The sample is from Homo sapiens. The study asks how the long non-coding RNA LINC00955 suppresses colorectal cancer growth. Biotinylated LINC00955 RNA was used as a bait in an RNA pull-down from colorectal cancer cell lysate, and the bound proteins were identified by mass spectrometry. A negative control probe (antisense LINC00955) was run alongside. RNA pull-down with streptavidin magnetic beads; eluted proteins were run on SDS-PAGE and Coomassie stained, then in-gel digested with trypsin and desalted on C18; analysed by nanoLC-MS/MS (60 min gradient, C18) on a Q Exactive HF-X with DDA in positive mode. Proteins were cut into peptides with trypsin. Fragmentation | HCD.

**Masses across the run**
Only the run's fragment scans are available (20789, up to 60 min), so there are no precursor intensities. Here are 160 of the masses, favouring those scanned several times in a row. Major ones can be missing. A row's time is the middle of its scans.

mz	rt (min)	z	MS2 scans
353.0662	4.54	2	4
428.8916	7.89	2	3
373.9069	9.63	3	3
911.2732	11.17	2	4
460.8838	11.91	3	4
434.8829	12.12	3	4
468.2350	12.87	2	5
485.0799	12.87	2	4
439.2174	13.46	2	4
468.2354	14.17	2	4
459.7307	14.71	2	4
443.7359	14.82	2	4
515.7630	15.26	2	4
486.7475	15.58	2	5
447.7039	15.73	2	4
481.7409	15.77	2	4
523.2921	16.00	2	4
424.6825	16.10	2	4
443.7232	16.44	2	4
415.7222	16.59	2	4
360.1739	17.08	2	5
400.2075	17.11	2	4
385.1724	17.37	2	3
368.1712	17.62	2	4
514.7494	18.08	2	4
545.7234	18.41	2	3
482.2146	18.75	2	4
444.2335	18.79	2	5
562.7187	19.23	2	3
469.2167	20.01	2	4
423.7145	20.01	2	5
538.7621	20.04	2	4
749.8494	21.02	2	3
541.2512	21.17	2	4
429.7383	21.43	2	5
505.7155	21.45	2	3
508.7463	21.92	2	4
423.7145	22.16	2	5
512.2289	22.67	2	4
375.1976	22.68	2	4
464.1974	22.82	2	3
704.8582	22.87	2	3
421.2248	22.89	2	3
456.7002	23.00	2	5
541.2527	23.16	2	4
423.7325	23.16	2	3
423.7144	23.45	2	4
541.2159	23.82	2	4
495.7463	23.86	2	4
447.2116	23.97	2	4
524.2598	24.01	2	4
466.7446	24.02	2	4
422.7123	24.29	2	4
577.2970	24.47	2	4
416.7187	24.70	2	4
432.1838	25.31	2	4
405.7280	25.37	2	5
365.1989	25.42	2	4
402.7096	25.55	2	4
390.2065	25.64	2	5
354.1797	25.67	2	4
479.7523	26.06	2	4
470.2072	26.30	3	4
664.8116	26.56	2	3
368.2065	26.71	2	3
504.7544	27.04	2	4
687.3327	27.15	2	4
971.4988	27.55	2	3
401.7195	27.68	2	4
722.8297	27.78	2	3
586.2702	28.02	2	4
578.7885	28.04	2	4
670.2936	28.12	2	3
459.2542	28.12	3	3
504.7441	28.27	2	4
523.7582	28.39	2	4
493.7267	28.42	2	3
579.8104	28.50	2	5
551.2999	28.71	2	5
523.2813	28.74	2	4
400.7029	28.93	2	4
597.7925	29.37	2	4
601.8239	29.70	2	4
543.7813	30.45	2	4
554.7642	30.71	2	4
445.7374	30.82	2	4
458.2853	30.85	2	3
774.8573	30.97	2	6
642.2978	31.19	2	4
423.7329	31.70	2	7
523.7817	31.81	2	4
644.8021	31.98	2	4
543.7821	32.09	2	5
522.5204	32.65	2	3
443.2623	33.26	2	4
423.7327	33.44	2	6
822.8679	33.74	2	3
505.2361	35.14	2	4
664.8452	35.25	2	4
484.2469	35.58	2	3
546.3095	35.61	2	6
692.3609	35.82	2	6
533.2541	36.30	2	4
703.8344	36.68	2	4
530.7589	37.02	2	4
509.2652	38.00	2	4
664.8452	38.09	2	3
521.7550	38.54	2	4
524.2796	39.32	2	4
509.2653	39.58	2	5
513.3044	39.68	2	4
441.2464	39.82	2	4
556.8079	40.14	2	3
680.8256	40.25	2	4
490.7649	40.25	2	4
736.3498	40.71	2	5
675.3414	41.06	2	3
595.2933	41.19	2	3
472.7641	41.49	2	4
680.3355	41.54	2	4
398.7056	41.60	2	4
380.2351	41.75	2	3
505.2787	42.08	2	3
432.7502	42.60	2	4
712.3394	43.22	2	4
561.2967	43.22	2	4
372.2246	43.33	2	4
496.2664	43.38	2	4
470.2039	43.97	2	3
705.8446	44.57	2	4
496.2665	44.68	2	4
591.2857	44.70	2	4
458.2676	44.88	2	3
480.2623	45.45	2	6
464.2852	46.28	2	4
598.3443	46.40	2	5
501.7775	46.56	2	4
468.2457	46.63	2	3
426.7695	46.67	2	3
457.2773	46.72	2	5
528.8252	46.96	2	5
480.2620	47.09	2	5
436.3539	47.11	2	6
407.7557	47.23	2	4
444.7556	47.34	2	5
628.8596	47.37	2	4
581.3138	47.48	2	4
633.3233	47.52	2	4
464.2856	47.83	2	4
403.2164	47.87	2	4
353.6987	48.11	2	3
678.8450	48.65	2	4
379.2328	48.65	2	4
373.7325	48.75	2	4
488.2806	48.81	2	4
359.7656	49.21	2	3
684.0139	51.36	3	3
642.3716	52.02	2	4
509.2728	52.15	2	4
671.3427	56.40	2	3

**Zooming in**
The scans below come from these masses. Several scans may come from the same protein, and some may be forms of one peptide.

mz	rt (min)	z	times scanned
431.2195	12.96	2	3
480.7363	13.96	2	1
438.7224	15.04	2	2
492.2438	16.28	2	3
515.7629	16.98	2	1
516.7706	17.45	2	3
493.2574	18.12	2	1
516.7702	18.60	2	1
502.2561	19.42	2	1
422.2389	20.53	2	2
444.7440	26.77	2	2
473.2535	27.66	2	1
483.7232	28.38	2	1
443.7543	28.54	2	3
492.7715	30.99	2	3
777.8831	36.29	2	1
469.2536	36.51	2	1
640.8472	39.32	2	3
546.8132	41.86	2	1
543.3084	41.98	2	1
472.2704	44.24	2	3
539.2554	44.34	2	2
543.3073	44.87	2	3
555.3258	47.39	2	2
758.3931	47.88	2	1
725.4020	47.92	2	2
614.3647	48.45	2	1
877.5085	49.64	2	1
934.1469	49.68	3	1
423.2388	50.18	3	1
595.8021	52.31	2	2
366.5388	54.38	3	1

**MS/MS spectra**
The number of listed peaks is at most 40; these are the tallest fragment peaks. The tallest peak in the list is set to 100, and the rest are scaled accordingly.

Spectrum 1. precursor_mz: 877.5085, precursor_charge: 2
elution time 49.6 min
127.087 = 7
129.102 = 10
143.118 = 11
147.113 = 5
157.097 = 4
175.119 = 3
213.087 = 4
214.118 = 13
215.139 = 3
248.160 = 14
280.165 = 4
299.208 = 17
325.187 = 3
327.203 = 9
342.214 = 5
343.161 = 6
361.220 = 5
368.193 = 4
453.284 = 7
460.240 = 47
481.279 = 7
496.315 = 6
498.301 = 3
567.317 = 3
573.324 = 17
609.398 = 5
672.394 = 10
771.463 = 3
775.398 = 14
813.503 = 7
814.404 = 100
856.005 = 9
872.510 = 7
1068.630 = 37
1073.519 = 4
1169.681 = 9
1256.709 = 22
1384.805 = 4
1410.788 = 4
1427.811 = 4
Best match: GVGIK(carb)STPVTVVLPDTK
P(correct): 90%
Other possibilities: n/a
Protein: 116 kDa U5 small nuclear ribonucleoprotein component (EFTUD2, Q15029)
Peaks accounted for:
ion	m/z
y1	147.113
y2	248.160
y4	460.240
y5	573.324
y6	672.394
y7	771.463
y8	872.510
y10	1068.630
y11	1169.681
y12	1256.709
y13	1427.811
b2	157.097
b3	214.118
b4	327.203
b5	498.301
y13-NH3	1410.788
b5-NH3	481.279
a2	129.102
a4	299.208
PD internal	213.087
GIK(carb) internal	342.214
PVTVV internal	496.315
PVTVVL internal	609.398

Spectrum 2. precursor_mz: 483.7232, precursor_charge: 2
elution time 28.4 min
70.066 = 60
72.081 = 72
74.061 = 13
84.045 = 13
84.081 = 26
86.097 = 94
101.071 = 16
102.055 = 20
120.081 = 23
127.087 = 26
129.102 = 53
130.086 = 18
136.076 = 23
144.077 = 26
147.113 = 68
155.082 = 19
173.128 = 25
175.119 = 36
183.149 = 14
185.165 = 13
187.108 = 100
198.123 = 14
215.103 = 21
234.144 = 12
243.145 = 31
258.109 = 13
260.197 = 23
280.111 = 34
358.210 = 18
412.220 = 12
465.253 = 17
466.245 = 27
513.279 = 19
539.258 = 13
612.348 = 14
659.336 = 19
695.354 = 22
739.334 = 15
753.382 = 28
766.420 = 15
Best match: C(cam)FAETPNK
P(correct): 90%
Other possibilities: n/a
Protein: 116 kDa U5 small nuclear ribonucleoprotein component (EFTUD2, Q15029)
Peaks accounted for:
ion	m/z
y1	147.113
y3	358.210
y6	659.336
y1-H2O	129.102
y1-NH3	130.086
y2-H2O	243.145
a2	280.111
imm(P)	70.066
imm(T)	74.061
imm(E-H2O)	84.045
imm(K-NH3)	84.081
imm(E)	102.055
imm(F)	120.081

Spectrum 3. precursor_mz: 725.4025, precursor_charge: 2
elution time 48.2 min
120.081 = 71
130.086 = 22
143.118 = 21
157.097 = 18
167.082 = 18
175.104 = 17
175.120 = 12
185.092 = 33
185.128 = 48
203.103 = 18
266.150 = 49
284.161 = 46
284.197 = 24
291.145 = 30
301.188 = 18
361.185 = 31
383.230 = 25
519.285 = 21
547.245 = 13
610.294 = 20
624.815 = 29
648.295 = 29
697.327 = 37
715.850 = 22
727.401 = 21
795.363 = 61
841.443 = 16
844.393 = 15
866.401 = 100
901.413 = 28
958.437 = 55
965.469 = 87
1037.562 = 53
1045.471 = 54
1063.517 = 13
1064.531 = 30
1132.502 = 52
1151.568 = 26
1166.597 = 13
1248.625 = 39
Best match: none found

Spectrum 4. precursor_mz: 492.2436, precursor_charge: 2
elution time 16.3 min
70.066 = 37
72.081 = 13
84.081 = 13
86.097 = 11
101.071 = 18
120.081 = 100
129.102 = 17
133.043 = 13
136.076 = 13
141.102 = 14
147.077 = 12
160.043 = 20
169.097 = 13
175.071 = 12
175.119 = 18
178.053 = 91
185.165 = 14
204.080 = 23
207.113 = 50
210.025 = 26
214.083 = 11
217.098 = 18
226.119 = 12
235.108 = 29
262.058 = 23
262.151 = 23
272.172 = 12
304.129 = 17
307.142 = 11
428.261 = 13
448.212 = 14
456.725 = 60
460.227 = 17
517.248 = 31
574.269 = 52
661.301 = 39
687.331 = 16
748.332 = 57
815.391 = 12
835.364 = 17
Best match: APQQEEGPK
P(correct): 90%
Other possibilities: n/a
Protein: General transcription factor IIF subunit 1 (GTF2F1, P35269)
Peaks accounted for:
ion	m/z
y6	687.331
y7	815.391
y8++	456.725
b2	169.097
y1-H2O	129.102
y8-NH3++	448.212
a2	141.102
imm(P)	70.066
imm(K-NH3)	84.081
imm(Q)	101.071
Another precursor seems to contribute: FSSSGGGGGGGR [z=2] - y1 175.119, b2 235.108, y6 460.227, y7 517.248, y8 574.269, y9 661.301, y10 748.332, y11 835.364

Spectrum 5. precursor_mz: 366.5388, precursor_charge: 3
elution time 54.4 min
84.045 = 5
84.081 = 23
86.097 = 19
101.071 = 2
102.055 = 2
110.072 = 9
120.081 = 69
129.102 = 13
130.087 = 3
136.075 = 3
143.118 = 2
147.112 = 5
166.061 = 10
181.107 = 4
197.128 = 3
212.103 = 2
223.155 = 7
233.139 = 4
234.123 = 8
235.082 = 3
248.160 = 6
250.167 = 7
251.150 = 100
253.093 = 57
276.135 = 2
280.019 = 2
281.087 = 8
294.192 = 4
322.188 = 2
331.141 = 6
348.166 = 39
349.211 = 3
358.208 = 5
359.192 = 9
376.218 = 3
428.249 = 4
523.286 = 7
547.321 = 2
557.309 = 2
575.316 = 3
Best match: KLGEFFQTK
P(correct): 99%
Other possibilities: n/a
Protein: 116 kDa U5 small nuclear ribonucleoprotein component (EFTUD2, Q15029)
Peaks accounted for:
ion	m/z
y1	147.112
y2	248.160
y3	376.218
y4	523.286
b4	428.249
b5	575.316
y1-H2O	129.102
y1-NH3	130.087
y3-H2O	358.208
y3-NH3	359.192
b5-H2O	557.309
a5	547.321
imm(E-H2O)	84.045
imm(K-NH3)	84.081
imm(L/I)	86.097
imm(Q)	101.071
imm(E)	102.055
imm(F)	120.081

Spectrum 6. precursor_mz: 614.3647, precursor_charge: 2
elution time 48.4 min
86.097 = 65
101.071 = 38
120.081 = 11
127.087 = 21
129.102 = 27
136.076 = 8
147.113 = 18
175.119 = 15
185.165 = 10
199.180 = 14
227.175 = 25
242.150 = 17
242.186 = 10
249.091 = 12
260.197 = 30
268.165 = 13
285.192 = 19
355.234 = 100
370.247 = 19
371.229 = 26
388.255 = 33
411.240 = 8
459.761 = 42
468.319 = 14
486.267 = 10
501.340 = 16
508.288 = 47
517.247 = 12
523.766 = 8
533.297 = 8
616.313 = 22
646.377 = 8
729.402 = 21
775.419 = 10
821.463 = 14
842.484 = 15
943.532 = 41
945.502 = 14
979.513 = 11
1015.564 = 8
Best match: LK(carb)TLLVNNNR
P(correct): 85%
Other possibilities: n/a
Protein: U2 small nuclear ribonucleoprotein A' (SNRPA1, P09661)
Peaks accounted for:
ion	m/z
y1	175.119
y4	517.247
y5	616.313
y6	729.402
y7	842.484
y8	943.532
b2	285.192
b2-NH3	268.165
imm(L/I)	86.097

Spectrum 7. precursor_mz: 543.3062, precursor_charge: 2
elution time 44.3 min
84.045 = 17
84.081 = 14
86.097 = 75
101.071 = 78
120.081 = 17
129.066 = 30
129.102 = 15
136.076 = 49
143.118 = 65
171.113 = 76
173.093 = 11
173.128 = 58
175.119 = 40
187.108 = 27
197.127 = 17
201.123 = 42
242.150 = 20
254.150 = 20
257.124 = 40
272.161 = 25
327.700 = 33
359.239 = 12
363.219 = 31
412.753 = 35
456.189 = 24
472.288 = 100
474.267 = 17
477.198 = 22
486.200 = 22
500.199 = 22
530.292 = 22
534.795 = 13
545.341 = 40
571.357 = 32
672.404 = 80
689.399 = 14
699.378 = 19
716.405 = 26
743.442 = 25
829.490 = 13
Best match: GAQLAK(carb)DIAR
P(correct): 85%
Other possibilities: n/a
Protein: U2 small nuclear ribonucleoprotein A' (SNRPA1, P09661)
Peaks accounted for:
ion	m/z
y1	175.119
y3	359.239
y4	474.267
y6	716.405
y7	829.490
b2	129.066
b3	257.124
y6-NH3	699.378
a2	101.071
precursor-NH3++	534.795
imm(Q-NH3)	84.045
imm(L/I)	86.097

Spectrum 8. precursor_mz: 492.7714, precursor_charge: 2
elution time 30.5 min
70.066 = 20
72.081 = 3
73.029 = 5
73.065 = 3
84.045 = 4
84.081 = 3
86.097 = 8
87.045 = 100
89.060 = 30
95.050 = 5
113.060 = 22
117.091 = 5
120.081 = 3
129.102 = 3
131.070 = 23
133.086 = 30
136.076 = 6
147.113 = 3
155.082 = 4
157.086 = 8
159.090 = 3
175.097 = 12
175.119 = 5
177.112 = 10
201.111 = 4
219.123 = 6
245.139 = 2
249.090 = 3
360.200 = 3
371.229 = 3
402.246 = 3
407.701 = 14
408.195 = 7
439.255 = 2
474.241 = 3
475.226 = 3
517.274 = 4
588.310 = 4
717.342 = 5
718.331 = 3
Best match: ENPVVVAEK
P(correct): 90%
Other possibilities: n/a
Protein: AN1-type zinc finger protein 5 (ZFAND5, O76080)
Peaks accounted for:
ion	m/z
y1	147.113
y7++	371.229
y1-H2O	129.102
imm(P)	70.066
imm(V)	72.081
imm(E-H2O)	84.045
imm(K-NH3)	84.081

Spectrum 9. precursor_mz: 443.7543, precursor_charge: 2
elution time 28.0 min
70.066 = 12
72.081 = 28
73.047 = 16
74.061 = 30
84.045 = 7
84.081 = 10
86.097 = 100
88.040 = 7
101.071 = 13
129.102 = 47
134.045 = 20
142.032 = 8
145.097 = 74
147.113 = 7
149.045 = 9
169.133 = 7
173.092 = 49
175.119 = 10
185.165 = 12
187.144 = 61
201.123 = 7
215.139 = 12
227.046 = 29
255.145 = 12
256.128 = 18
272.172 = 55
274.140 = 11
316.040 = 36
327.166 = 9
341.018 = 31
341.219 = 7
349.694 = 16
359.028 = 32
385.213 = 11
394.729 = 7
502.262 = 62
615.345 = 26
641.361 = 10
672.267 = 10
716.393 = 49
Best match: VAHHGLPR
P(correct): 95%
Other possibilities: n/a
Protein: Neuropeptide FF receptor 1 (NPFFR1, Q9GZQ6)
Peaks accounted for:
ion	m/z
y1	175.119
y2	272.172
y6	716.393
b5	502.262
b6	615.345
y2-NH3	255.145
imm(P)	70.066
imm(V)	72.081
imm(L/I)	86.097

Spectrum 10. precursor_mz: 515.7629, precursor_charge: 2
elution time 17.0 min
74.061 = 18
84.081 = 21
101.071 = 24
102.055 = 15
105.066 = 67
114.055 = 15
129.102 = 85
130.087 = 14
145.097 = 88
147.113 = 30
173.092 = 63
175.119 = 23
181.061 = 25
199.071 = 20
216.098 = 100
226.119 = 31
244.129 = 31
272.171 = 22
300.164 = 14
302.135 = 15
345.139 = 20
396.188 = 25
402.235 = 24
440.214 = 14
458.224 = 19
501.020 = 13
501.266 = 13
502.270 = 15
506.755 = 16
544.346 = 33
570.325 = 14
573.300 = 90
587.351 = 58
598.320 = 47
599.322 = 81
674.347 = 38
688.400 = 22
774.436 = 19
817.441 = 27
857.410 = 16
Best match: (ac)-ADKTPGGSQK
P(correct): 90%
Other possibilities: n/a
Protein: U2 snRNP-associated SURP motif-containing protein (U2SURP, O15042)
Peaks accounted for:
ion	m/z
y1	147.113
y6	573.300
y7	674.347
b1	114.055
b4	458.224
y1-H2O	129.102
y1-NH3	130.087
b4-H2O	440.214
precursor-H2O++	506.755
imm(T)	74.061
imm(K-NH3)	84.081
imm(Q)	101.071

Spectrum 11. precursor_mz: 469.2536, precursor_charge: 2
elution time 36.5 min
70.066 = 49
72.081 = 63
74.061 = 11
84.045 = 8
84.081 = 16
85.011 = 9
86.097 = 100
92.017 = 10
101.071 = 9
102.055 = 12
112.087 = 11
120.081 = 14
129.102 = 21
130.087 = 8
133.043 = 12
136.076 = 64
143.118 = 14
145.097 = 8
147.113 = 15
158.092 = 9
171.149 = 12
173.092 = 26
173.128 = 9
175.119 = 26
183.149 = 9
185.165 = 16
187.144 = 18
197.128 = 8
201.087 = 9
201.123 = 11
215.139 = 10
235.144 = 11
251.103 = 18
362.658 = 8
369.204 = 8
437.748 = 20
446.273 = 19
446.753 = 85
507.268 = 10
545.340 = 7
Best match: unidentified

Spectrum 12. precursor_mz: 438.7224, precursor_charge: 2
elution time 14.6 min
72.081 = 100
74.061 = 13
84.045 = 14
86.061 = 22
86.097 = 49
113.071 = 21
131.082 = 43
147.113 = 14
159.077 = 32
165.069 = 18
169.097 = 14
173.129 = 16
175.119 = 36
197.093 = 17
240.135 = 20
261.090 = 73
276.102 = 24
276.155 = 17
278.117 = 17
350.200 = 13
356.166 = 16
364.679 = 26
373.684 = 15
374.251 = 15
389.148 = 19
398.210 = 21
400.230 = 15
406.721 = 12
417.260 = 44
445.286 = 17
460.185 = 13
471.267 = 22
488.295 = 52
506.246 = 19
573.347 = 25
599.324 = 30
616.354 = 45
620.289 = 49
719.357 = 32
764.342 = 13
Best match: EMAQK(carb)AR
P(correct): 50%
Other possibilities: EMQAK(carb)AR - 30%
Protein: SNW domain-containing protein 1 (SNW1, Q13573), if the peptide is right
Peaks accounted for under the best match:
ion	m/z
y1	175.119
y3	417.260
y5	616.354
b2	261.090
b4	460.185
y3-NH3	400.230
y5-NH3	599.324
imm(E-H2O)	84.045

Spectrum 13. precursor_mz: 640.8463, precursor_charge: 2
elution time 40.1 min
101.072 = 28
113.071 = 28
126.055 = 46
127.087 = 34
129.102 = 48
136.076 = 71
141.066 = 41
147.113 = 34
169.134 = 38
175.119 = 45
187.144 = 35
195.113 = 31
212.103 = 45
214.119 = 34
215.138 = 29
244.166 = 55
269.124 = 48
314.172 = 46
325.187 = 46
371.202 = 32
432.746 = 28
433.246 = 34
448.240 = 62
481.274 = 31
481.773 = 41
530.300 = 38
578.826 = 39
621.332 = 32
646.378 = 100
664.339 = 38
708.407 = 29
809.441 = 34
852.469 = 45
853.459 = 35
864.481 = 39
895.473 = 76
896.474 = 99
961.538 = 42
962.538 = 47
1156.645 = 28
Best match: VNK(carb)SYPSLTTK
P(correct): 90%
Other possibilities: n/a
Protein: 116 kDa U5 small nuclear ribonucleoprotein component (EFTUD2, Q15029)
Peaks accounted for:
ion	m/z
y1	147.113
y6	646.378
y7	809.441
y8	896.474
b2	214.119
y1-H2O	129.102
imm(Y)	136.076

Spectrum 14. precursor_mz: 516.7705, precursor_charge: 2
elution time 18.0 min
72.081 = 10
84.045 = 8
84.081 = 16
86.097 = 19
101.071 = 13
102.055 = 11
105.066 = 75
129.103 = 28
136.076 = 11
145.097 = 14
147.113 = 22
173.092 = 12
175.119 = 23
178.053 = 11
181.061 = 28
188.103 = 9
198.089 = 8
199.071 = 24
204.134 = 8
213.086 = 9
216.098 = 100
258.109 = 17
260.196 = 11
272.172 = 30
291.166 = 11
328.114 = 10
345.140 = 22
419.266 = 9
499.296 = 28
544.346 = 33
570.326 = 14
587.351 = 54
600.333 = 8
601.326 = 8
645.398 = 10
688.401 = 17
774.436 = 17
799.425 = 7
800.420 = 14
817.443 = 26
Best match: SQETPATK(carb)K
P(correct): 90%
Other possibilities: n/a
Protein: U1 small nuclear ribonucleoprotein A (SNRPA, P09012)
Peaks accounted for:
ion	m/z
y1	147.113
y3	419.266
y5	587.351
y6	688.401
y7	817.443
b2	216.098
b3	345.140
y1-H2O	129.103
y5-NH3	570.326
y7-H2O	799.425
y7-NH3	800.420
b2-H2O	198.089
b2-NH3	199.071
b3-NH3	328.114
a2	188.103
AT-CO internal	145.097
AT internal	173.092
QE internal	258.109
imm(E-H2O)	84.045
imm(K-NH3)	84.081
imm(Q)	101.071
imm(E)	102.055

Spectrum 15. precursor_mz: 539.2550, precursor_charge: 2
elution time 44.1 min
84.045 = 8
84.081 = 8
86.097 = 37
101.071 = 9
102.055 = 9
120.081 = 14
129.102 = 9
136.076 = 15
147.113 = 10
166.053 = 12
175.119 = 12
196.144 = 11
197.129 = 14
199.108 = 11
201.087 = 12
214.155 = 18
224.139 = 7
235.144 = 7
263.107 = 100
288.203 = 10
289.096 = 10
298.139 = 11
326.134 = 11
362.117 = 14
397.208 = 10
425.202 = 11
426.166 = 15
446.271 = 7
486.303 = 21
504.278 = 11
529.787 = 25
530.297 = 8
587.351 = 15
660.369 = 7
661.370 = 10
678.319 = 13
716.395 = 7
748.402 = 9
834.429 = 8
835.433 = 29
Best match: C(pyrocam)FAETPNKK
P(correct): 40%
Other possibilities: n/a
Protein: 116 kDa U5 small nuclear ribonucleoprotein component (EFTUD2, Q15029), if the peptide is right
Peaks accounted for:
ion	m/z
y1	147.113
y4	486.303
y5	587.351
y6	716.395
b3	362.117
y1-H2O	129.102
y4-NH3++	235.144
imm(E-H2O)	84.045
imm(K-NH3)	84.081
imm(E)	102.055
imm(F)	120.081

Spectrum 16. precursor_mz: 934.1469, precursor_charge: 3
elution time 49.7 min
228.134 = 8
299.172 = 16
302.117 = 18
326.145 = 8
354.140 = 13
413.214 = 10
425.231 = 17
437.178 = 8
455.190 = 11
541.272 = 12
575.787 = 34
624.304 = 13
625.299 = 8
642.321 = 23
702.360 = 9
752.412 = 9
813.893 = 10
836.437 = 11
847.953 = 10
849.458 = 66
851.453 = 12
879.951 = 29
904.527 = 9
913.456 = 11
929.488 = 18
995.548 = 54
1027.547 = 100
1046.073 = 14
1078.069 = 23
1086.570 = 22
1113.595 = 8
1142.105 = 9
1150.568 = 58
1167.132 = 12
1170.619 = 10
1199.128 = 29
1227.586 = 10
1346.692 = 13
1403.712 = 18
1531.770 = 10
Best match: unassigned

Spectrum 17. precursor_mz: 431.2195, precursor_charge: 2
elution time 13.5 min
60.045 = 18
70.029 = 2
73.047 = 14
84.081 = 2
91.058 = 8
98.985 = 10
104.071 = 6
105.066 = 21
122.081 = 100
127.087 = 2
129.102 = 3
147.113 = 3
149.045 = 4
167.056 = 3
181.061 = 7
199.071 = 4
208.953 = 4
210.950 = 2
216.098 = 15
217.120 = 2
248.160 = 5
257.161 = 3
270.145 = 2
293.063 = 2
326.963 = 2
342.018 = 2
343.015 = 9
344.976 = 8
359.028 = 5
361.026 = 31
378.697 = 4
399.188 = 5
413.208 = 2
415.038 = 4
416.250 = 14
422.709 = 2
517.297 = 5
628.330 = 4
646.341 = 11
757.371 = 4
Relative to scan 14, this peptide measures about 171.10 Da lighter. Shared peaks include that scan's b2 and y1. Shifted by that mass: that scan's y3 to 248.160 (y2 here), y5 to 416.250 (y4 here), y6 to 517.297 (y5 here), y7 to 646.341 (y6 here).
Best match: SQETPATK
P(correct): 99%
Other possibilities: n/a
Protein: U1 small nuclear ribonucleoprotein A (SNRPA, P09012)
Peaks accounted for:
ion	m/z
y1	147.113
y2	248.160
y4	416.250
y5	517.297
y6	646.341
b2	216.098
y1-H2O	129.102
y6-H2O	628.330
y7-NH3	757.371
y7-H2O++	378.697
b2-NH3	199.071
a1	60.045
precursor-NH3++	422.709
TPA internal	270.145
ETPA internal	399.188
imm(K-NH3)	84.081

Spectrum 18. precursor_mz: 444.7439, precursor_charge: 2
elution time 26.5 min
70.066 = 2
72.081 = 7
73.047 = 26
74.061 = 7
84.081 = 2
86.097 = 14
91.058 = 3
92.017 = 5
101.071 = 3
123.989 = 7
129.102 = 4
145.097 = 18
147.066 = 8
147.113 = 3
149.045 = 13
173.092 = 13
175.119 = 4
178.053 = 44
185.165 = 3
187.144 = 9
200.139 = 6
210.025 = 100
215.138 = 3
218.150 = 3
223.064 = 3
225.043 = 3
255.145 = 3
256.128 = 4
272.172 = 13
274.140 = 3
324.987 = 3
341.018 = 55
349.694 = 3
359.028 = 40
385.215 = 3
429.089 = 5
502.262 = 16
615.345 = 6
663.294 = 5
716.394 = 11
Best match: TATITEPR
P(correct): 99%
Other possibilities: n/a
Protein: 116 kDa U5 small nuclear ribonucleoprotein component (EFTUD2, Q15029)
Peaks accounted for:
ion	m/z
y1	175.119
y2	272.172
y4	502.262
y5	615.345
y6	716.394
b2	173.092
b3	274.140
y2-NH3	255.145
y6-H2O++	349.694
y7-H2O++	385.215
b3-H2O	256.128
a1	74.061
a2	145.097
imm(P)	70.066
imm(L/I)	86.097

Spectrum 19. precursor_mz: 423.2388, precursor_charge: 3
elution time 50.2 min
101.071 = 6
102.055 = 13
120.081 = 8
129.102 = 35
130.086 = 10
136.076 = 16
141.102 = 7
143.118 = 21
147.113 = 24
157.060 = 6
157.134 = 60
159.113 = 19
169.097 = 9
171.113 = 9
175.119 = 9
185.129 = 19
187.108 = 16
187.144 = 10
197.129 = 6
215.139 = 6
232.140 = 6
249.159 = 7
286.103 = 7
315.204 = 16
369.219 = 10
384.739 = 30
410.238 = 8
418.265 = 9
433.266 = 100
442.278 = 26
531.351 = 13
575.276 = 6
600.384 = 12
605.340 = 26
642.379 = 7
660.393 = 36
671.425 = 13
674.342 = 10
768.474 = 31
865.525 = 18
Best match: VSSEPPASIRPK
P(correct): 99%
Other possibilities: n/a
Protein: Ski oncogene (SKI, P12755)
Peaks accounted for:
ion	m/z
y1	147.113
y5	600.384
y6	671.425
y7	768.474
y7++	384.739
y8	865.525
y8++	433.266
b2	187.108
y1-H2O	129.102
y1-NH3	130.086
b2-H2O	169.097
a2	159.113
imm(E)	102.055

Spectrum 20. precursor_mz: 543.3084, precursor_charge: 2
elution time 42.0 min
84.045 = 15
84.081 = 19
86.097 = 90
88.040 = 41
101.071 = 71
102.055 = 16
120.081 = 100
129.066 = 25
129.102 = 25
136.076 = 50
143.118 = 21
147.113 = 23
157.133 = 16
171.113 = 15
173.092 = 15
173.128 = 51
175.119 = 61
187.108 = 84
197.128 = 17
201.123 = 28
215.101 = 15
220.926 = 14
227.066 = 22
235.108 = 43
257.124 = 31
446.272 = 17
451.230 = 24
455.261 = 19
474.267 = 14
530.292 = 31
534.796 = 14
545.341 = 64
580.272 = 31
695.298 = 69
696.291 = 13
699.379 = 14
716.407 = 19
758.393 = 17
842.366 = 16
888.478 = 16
Same precursor as scan 7, but 2 min earlier. Recurring here: that scan's b2, b3, y1, y4 and y6.
Best match: GAQLAK(carb)DIAR
P(correct): 85%
Other possibilities: n/a
Protein: U2 small nuclear ribonucleoprotein A' (SNRPA1, P09661)
Peaks accounted for:
ion	m/z
y1	175.119
y4	474.267
y6	716.407
b2	129.066
b3	257.124
y6-NH3	699.379
a2	101.071
precursor-NH3++	534.796
imm(Q-NH3)	84.045
imm(L/I)	86.097
imm(D)	88.040

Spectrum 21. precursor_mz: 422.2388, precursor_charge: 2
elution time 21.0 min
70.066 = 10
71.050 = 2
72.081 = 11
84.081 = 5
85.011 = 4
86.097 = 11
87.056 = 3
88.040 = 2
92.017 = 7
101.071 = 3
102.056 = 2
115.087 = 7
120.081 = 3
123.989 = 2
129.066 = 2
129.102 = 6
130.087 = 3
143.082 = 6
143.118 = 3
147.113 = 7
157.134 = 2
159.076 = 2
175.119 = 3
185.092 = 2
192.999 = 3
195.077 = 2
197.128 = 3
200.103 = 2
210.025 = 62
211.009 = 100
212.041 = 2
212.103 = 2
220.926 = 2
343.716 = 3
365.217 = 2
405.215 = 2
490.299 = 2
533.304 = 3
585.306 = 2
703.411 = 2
Best match: NPVTNK(carb)K
P(correct): 40%
Other possibilities: n/a
Protein: U2 small nuclear ribonucleoprotein A' (SNRPA1, P09661), if the peptide is right
Peaks accounted for:
ion	m/z
y1	147.113
y4	533.304
y6++	365.217
b2	212.103
y1-H2O	129.102
y1-NH3	130.087
b2-NH3	195.077
a1	87.056
imm(P)	70.066
imm(V)	72.081
imm(K-NH3)	84.081

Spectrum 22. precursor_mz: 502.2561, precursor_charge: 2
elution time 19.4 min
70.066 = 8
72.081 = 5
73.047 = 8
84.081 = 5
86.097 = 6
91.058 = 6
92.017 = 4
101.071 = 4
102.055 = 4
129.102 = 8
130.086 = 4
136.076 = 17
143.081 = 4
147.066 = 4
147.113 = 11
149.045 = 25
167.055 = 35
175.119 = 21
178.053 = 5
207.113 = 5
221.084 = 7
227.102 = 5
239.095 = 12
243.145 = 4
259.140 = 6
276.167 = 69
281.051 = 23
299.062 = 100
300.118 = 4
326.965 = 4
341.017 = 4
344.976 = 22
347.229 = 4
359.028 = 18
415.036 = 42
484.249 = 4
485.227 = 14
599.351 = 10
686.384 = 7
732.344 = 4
Best match: (ac)-SSTSPNLQK
P(correct): 90%
Other possibilities: n/a
Protein: Vacuolar protein sorting-associated protein 4B (VPS4B, O75351)
Peaks accounted for:
ion	m/z
y1	147.113
y5	599.351
y6	686.384
y1-H2O	129.102
y1-NH3	130.086
b3-H2O	300.118
a1	102.055
imm(P)	70.066
imm(K-NH3)	84.081
imm(L/I)	86.097
imm(Q)	101.071

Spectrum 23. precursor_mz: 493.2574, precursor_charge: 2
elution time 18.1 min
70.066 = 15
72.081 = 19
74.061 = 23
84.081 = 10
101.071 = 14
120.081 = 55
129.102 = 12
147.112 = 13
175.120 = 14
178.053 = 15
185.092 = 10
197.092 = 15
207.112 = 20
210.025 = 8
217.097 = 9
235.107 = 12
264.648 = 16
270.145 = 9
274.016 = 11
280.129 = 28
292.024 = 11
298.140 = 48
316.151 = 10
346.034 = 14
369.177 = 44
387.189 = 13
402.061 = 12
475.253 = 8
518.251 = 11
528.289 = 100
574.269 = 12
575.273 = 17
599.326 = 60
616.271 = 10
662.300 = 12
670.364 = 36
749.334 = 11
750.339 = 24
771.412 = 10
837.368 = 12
Best match: (ac)-ATTAAPAGGAR
P(correct): 99%
Other possibilities: n/a
Protein: Protein YIPF3 (YIPF3, Q9GZM5)
Peaks accounted for:
ion	m/z
y1	175.120
y6	528.289
y6++	264.648
y7	599.326
y8	670.364
y9	771.412
b3	316.151
b4	387.189
b2-H2O	197.092
b3-H2O	298.140
b4-H2O	369.177
imm(P)	70.066
imm(T)	74.061

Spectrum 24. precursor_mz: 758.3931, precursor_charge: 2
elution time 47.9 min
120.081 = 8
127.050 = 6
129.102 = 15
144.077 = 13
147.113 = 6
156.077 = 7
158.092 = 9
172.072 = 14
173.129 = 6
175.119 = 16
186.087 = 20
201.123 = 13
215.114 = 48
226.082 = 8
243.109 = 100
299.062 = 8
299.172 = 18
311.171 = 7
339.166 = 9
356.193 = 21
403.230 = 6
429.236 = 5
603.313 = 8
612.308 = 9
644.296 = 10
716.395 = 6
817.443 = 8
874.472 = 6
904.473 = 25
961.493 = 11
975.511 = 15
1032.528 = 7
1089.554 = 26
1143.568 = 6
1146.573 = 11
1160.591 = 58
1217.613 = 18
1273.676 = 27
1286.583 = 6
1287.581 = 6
Best match: (cam)-NAIANASTLAEVER
P(correct): 85%
Other possibilities: n/a
Protein: U2 small nuclear ribonucleoprotein A' (SNRPA1, P09661)
Peaks accounted for:
ion	m/z
y1	175.119
y3	403.230
y5	603.313
y6	716.395
y7	817.443
y8	904.473
y9	975.511
y10	1089.554
y11	1160.591
y12	1273.676
b1	172.072
b2	243.109
b3	356.193
b6	612.308
y1-NH3	158.092
y11-NH3	1143.568
b2-NH3	226.082
b3-NH3	339.166
a1	144.077
a2	215.114
AN internal	186.087
IAN internal	299.172

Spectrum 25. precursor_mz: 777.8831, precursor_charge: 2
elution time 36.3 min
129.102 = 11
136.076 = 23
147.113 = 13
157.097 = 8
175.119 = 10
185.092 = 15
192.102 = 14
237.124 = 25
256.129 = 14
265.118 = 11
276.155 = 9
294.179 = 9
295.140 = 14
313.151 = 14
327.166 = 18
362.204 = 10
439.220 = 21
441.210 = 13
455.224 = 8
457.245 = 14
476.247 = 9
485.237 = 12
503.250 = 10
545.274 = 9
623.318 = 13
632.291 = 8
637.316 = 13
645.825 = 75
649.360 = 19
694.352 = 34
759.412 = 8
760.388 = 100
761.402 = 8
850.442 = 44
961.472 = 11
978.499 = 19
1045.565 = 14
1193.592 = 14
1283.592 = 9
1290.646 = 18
Best match: YTPSQQGVAFNSGAK
P(correct): 99%
Other possibilities: n/a
Protein: SNW domain-containing protein 1 (SNW1, Q13573)
Peaks accounted for:
ion	m/z
y1	147.113
y4	362.204
y5	476.247
y6	623.318
y7	694.352
y9	850.442
y10	978.499
y12	1193.592
y13	1290.646
y13++	645.825
b2	265.118
y1-H2O	129.102
y10-NH3	961.472
y11-NH3++	545.274
y13-NH3++	637.316
a2	237.124
GV internal	157.097
PS internal	185.092
PSQ-H2O internal	295.140
PSQ internal	313.151
PSQQ internal	441.210
imm(Y)	136.076

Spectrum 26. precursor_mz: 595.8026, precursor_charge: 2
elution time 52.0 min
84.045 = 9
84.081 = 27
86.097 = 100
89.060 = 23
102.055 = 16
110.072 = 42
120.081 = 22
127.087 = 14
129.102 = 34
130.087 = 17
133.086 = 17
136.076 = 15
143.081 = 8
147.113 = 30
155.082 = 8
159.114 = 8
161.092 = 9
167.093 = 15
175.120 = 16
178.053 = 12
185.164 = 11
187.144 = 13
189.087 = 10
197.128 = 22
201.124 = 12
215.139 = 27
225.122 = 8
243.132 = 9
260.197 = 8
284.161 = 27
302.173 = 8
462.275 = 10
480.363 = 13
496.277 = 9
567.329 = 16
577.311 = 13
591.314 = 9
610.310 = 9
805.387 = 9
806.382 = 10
Best match: ELEDLEAMIK
P(correct): 99%
Other possibilities: n/a
Protein: a variant or close relative of Pre-mRNA-processing factor 40 homolog A (PRPF40A, O75400)
Peaks accounted for:
ion	m/z
y1	147.113
y2	260.197
y4	462.275
y5	591.314
b2	243.132
y1-H2O	129.102
y1-NH3	130.087
b2-H2O	225.122
a1	102.055
a2	215.139
imm(E-H2O)	84.045
imm(K-NH3)	84.081
imm(L/I)	86.097

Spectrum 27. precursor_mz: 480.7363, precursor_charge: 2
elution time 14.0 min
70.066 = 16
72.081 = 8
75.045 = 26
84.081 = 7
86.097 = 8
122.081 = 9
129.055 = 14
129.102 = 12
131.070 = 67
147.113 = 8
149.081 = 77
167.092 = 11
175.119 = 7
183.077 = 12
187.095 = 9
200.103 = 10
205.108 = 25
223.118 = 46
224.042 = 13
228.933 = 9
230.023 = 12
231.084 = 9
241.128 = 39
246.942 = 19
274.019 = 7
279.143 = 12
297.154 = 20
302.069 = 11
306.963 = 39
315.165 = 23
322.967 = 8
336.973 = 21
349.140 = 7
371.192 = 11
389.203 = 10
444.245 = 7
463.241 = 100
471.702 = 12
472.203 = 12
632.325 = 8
Best match: (ac)-SAQTSPAEK
P(correct): 90%
Other possibilities: n/a
Protein: Zinc finger FYVE domain-containing protein 1 (ZFYVE1, Q9HBF4)
Peaks accounted for:
ion	m/z
y1	147.113
y4	444.245
y6	632.325
y1-H2O	129.102
b2-H2O	183.077
imm(P)	70.066
imm(K-NH3)	84.081

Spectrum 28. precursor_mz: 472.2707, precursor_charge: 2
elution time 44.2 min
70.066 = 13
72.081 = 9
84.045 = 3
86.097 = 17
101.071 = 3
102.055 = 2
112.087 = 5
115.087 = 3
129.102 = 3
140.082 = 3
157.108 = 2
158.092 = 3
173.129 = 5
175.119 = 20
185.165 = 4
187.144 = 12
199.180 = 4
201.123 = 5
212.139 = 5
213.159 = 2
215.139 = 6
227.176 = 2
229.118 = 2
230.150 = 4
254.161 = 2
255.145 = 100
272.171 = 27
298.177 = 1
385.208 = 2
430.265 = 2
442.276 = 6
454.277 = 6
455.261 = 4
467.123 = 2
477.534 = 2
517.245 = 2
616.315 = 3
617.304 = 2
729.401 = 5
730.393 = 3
Against scan 6, this peptide measures about 284.19 Da lighter. The peaks in common include that scan's y1, y4, y5 and y6.
Best match: TLLVNNNR
P(correct): 99%
Other possibilities: n/a
Protein: U2 small nuclear ribonucleoprotein A' (SNRPA1, P09661)
Peaks accounted for:
ion	m/z
y1	175.119
y4	517.245
y5	616.315
y6	729.401
b2	215.139
y1-H2O	157.108
y1-NH3	158.092
a2	187.144
imm(V)	72.081
imm(L/I)	86.097
imm(R-NH3)	112.087

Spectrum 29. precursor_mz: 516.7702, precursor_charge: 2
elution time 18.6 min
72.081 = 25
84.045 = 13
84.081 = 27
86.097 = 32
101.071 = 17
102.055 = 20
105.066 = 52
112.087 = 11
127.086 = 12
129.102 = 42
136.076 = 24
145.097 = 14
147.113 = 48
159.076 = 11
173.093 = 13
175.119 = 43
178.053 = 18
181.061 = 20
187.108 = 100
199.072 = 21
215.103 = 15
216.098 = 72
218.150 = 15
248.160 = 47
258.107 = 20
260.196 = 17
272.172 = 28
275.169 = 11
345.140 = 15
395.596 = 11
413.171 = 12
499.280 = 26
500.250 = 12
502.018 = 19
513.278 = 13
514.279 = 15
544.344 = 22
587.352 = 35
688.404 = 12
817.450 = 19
The same precursor as scan 14. Shared peaks include scan 14's b2, b3, y1, y5, y6 and y7.
Best match: SQETPATK(carb)K
P(correct): 85%
Other possibilities: n/a
Protein: U1 small nuclear ribonucleoprotein A (SNRPA, P09012)
Peaks accounted for:
ion	m/z
y1	147.113
y5	587.352
y6	688.404
y7	817.450
b2	216.098
b3	345.140
y1-H2O	129.102
b2-NH3	199.072
imm(E-H2O)	84.045
imm(K-NH3)	84.081
imm(Q)	101.071
imm(E)	102.055

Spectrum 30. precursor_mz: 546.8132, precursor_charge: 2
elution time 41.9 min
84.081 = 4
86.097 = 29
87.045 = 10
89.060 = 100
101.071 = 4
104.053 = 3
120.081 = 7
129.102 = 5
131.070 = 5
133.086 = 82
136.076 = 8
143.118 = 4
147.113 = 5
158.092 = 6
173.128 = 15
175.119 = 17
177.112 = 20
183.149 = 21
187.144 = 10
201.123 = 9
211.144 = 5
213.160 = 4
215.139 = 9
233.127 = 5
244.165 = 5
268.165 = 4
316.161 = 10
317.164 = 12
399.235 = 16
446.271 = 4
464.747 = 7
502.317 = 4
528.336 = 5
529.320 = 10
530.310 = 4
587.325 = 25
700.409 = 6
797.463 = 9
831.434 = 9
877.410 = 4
Best match: (pyro)-QAIPIGLQNR
P(correct): 99%
Other possibilities: n/a
Protein: Probable ATP-dependent RNA helicase DDX23 (DDX23, Q9BUQ8)
Peaks accounted for:
ion	m/z
y1	175.119
y5	587.325
y6	700.409
y7	797.463
y7++	399.235
y1-NH3	158.092
a3	268.165
imm(L/I)	86.097
imm(Q)	101.071

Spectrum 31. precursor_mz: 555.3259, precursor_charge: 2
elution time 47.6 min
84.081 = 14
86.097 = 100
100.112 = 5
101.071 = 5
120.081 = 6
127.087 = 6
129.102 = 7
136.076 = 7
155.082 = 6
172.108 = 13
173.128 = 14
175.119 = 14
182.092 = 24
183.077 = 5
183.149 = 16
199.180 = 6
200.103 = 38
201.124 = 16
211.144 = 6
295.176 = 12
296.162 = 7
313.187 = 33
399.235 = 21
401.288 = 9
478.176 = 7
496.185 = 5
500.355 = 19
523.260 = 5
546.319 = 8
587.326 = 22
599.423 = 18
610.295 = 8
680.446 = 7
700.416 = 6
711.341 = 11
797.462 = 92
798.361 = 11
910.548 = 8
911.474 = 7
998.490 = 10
Against scan 30, the neutral mass is about 17.03 Da heavier. The peaks in common include that scan's y1, y5, y6, y7 and y7++.
Best match: QAIPIGLQNR
P(correct): 99%
Other possibilities: n/a
Protein: Probable ATP-dependent RNA helicase DDX23 (DDX23, Q9BUQ8)
Peaks accounted for:
ion	m/z
y1	175.119
y5	587.326
y6	700.416
y7	797.462
y7++	399.235
y8	910.548
b2	200.103
b3	313.187
b2-H2O	182.092
b2-NH3	183.077
b3-H2O	295.176
b3-NH3	296.162
a1	101.071
a2	172.108
precursor-H2O++	546.319
IP-CO internal	183.149
IP internal	211.144
imm(L/I)	86.097
Another precursor seems to contribute: ISISTSGGSFR [z=2] - b2 201.124, y5 523.260, y6 610.295, y7 711.341, y10 998.490

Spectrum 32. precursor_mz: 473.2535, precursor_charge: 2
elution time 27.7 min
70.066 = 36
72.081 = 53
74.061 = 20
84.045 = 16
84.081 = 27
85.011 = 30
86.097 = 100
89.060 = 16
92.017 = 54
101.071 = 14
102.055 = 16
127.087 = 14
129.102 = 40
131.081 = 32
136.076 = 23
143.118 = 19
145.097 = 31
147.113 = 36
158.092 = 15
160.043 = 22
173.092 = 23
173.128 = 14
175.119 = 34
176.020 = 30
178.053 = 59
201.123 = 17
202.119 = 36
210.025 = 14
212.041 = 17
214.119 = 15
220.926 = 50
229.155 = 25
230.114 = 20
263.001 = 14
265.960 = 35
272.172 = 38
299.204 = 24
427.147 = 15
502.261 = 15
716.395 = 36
Best match: none found

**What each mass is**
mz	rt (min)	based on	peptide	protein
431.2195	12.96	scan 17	SQETPATK	SNRPA
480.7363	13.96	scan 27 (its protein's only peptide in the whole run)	(ac)-SAQTSPAEK	ZFYVE1 (rests on one peptide)
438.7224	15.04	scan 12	EMAQK(carb)AR (only a guess)	SNW1, if the peptide is right
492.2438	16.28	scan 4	APQQEEGPK	GTF2F1
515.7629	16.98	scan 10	(ac)-ADKTPGGSQK	U2SURP
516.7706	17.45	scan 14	SQETPATK(carb)K	SNRPA
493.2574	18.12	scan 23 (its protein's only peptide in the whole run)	(ac)-ATTAAPAGGAR	YIPF3 (rests on one peptide)
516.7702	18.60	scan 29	SQETPATK(carb)K	SNRPA
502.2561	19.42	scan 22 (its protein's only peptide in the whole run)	(ac)-SSTSPNLQK	VPS4B (rests on one peptide)
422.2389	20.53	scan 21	NPVTNK(carb)K (only a guess)	SNRPA1, if the peptide is right
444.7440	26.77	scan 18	TATITEPR	EFTUD2
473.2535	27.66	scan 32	no label	-
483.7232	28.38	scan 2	C(cam)FAETPNK	EFTUD2
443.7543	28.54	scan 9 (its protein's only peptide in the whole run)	VAHHGLPR	NPFFR1 (rests on one peptide)
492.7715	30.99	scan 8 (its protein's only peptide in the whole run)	ENPVVVAEK	ZFAND5 (rests on one peptide)
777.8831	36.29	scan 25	YTPSQQGVAFNSGAK	SNW1
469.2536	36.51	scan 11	no label	-
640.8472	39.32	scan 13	VNK(carb)SYPSLTTK	EFTUD2
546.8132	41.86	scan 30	(pyro)-QAIPIGLQNR	DDX23
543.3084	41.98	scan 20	GAQLAK(carb)DIAR	SNRPA1
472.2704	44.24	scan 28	TLLVNNNR	SNRPA1
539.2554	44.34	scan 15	C(pyrocam)FAETPNKK (only a guess)	EFTUD2, if the peptide is right
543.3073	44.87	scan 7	GAQLAK(carb)DIAR	SNRPA1
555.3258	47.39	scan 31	QAIPIGLQNR	DDX23
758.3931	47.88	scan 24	(cam)-NAIANASTLAEVER	SNRPA1
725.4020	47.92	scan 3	no label	-
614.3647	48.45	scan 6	LK(carb)TLLVNNNR	SNRPA1
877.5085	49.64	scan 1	GVGIK(carb)STPVTVVLPDTK	EFTUD2
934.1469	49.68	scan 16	no label	-
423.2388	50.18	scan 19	VSSEPPASIRPK	SKI
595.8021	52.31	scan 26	ELEDLEAMIK	a variant or close relative of PRPF40A
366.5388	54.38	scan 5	KLGEFFQTK	EFTUD2

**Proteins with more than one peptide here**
- Scans 1, 2, 5, 13 and 18: 5 peptides of 116 kDa U5 small nuclear ribonucleoprotein component (EFTUD2, Q15029). These scans cover residues 178-194, 562-569, 610-620, 674-681 and 713-721 of its 972 residues. Scan 15 may belong here too.
- Scans 6, 7, 20, 24 and 28: 4 peptides of U2 small nuclear ribonucleoprotein A' (SNRPA1, P09661). These scans cover residues 66-75, 167-176 and 206-219 of its 255 residues. Scan 21 may belong here too.
- Scans 14, 17 and 29: 2 peptides of U1 small nuclear ribonucleoprotein A (SNRPA, P09012). These scans cover residues 115-123 of its 282 residues.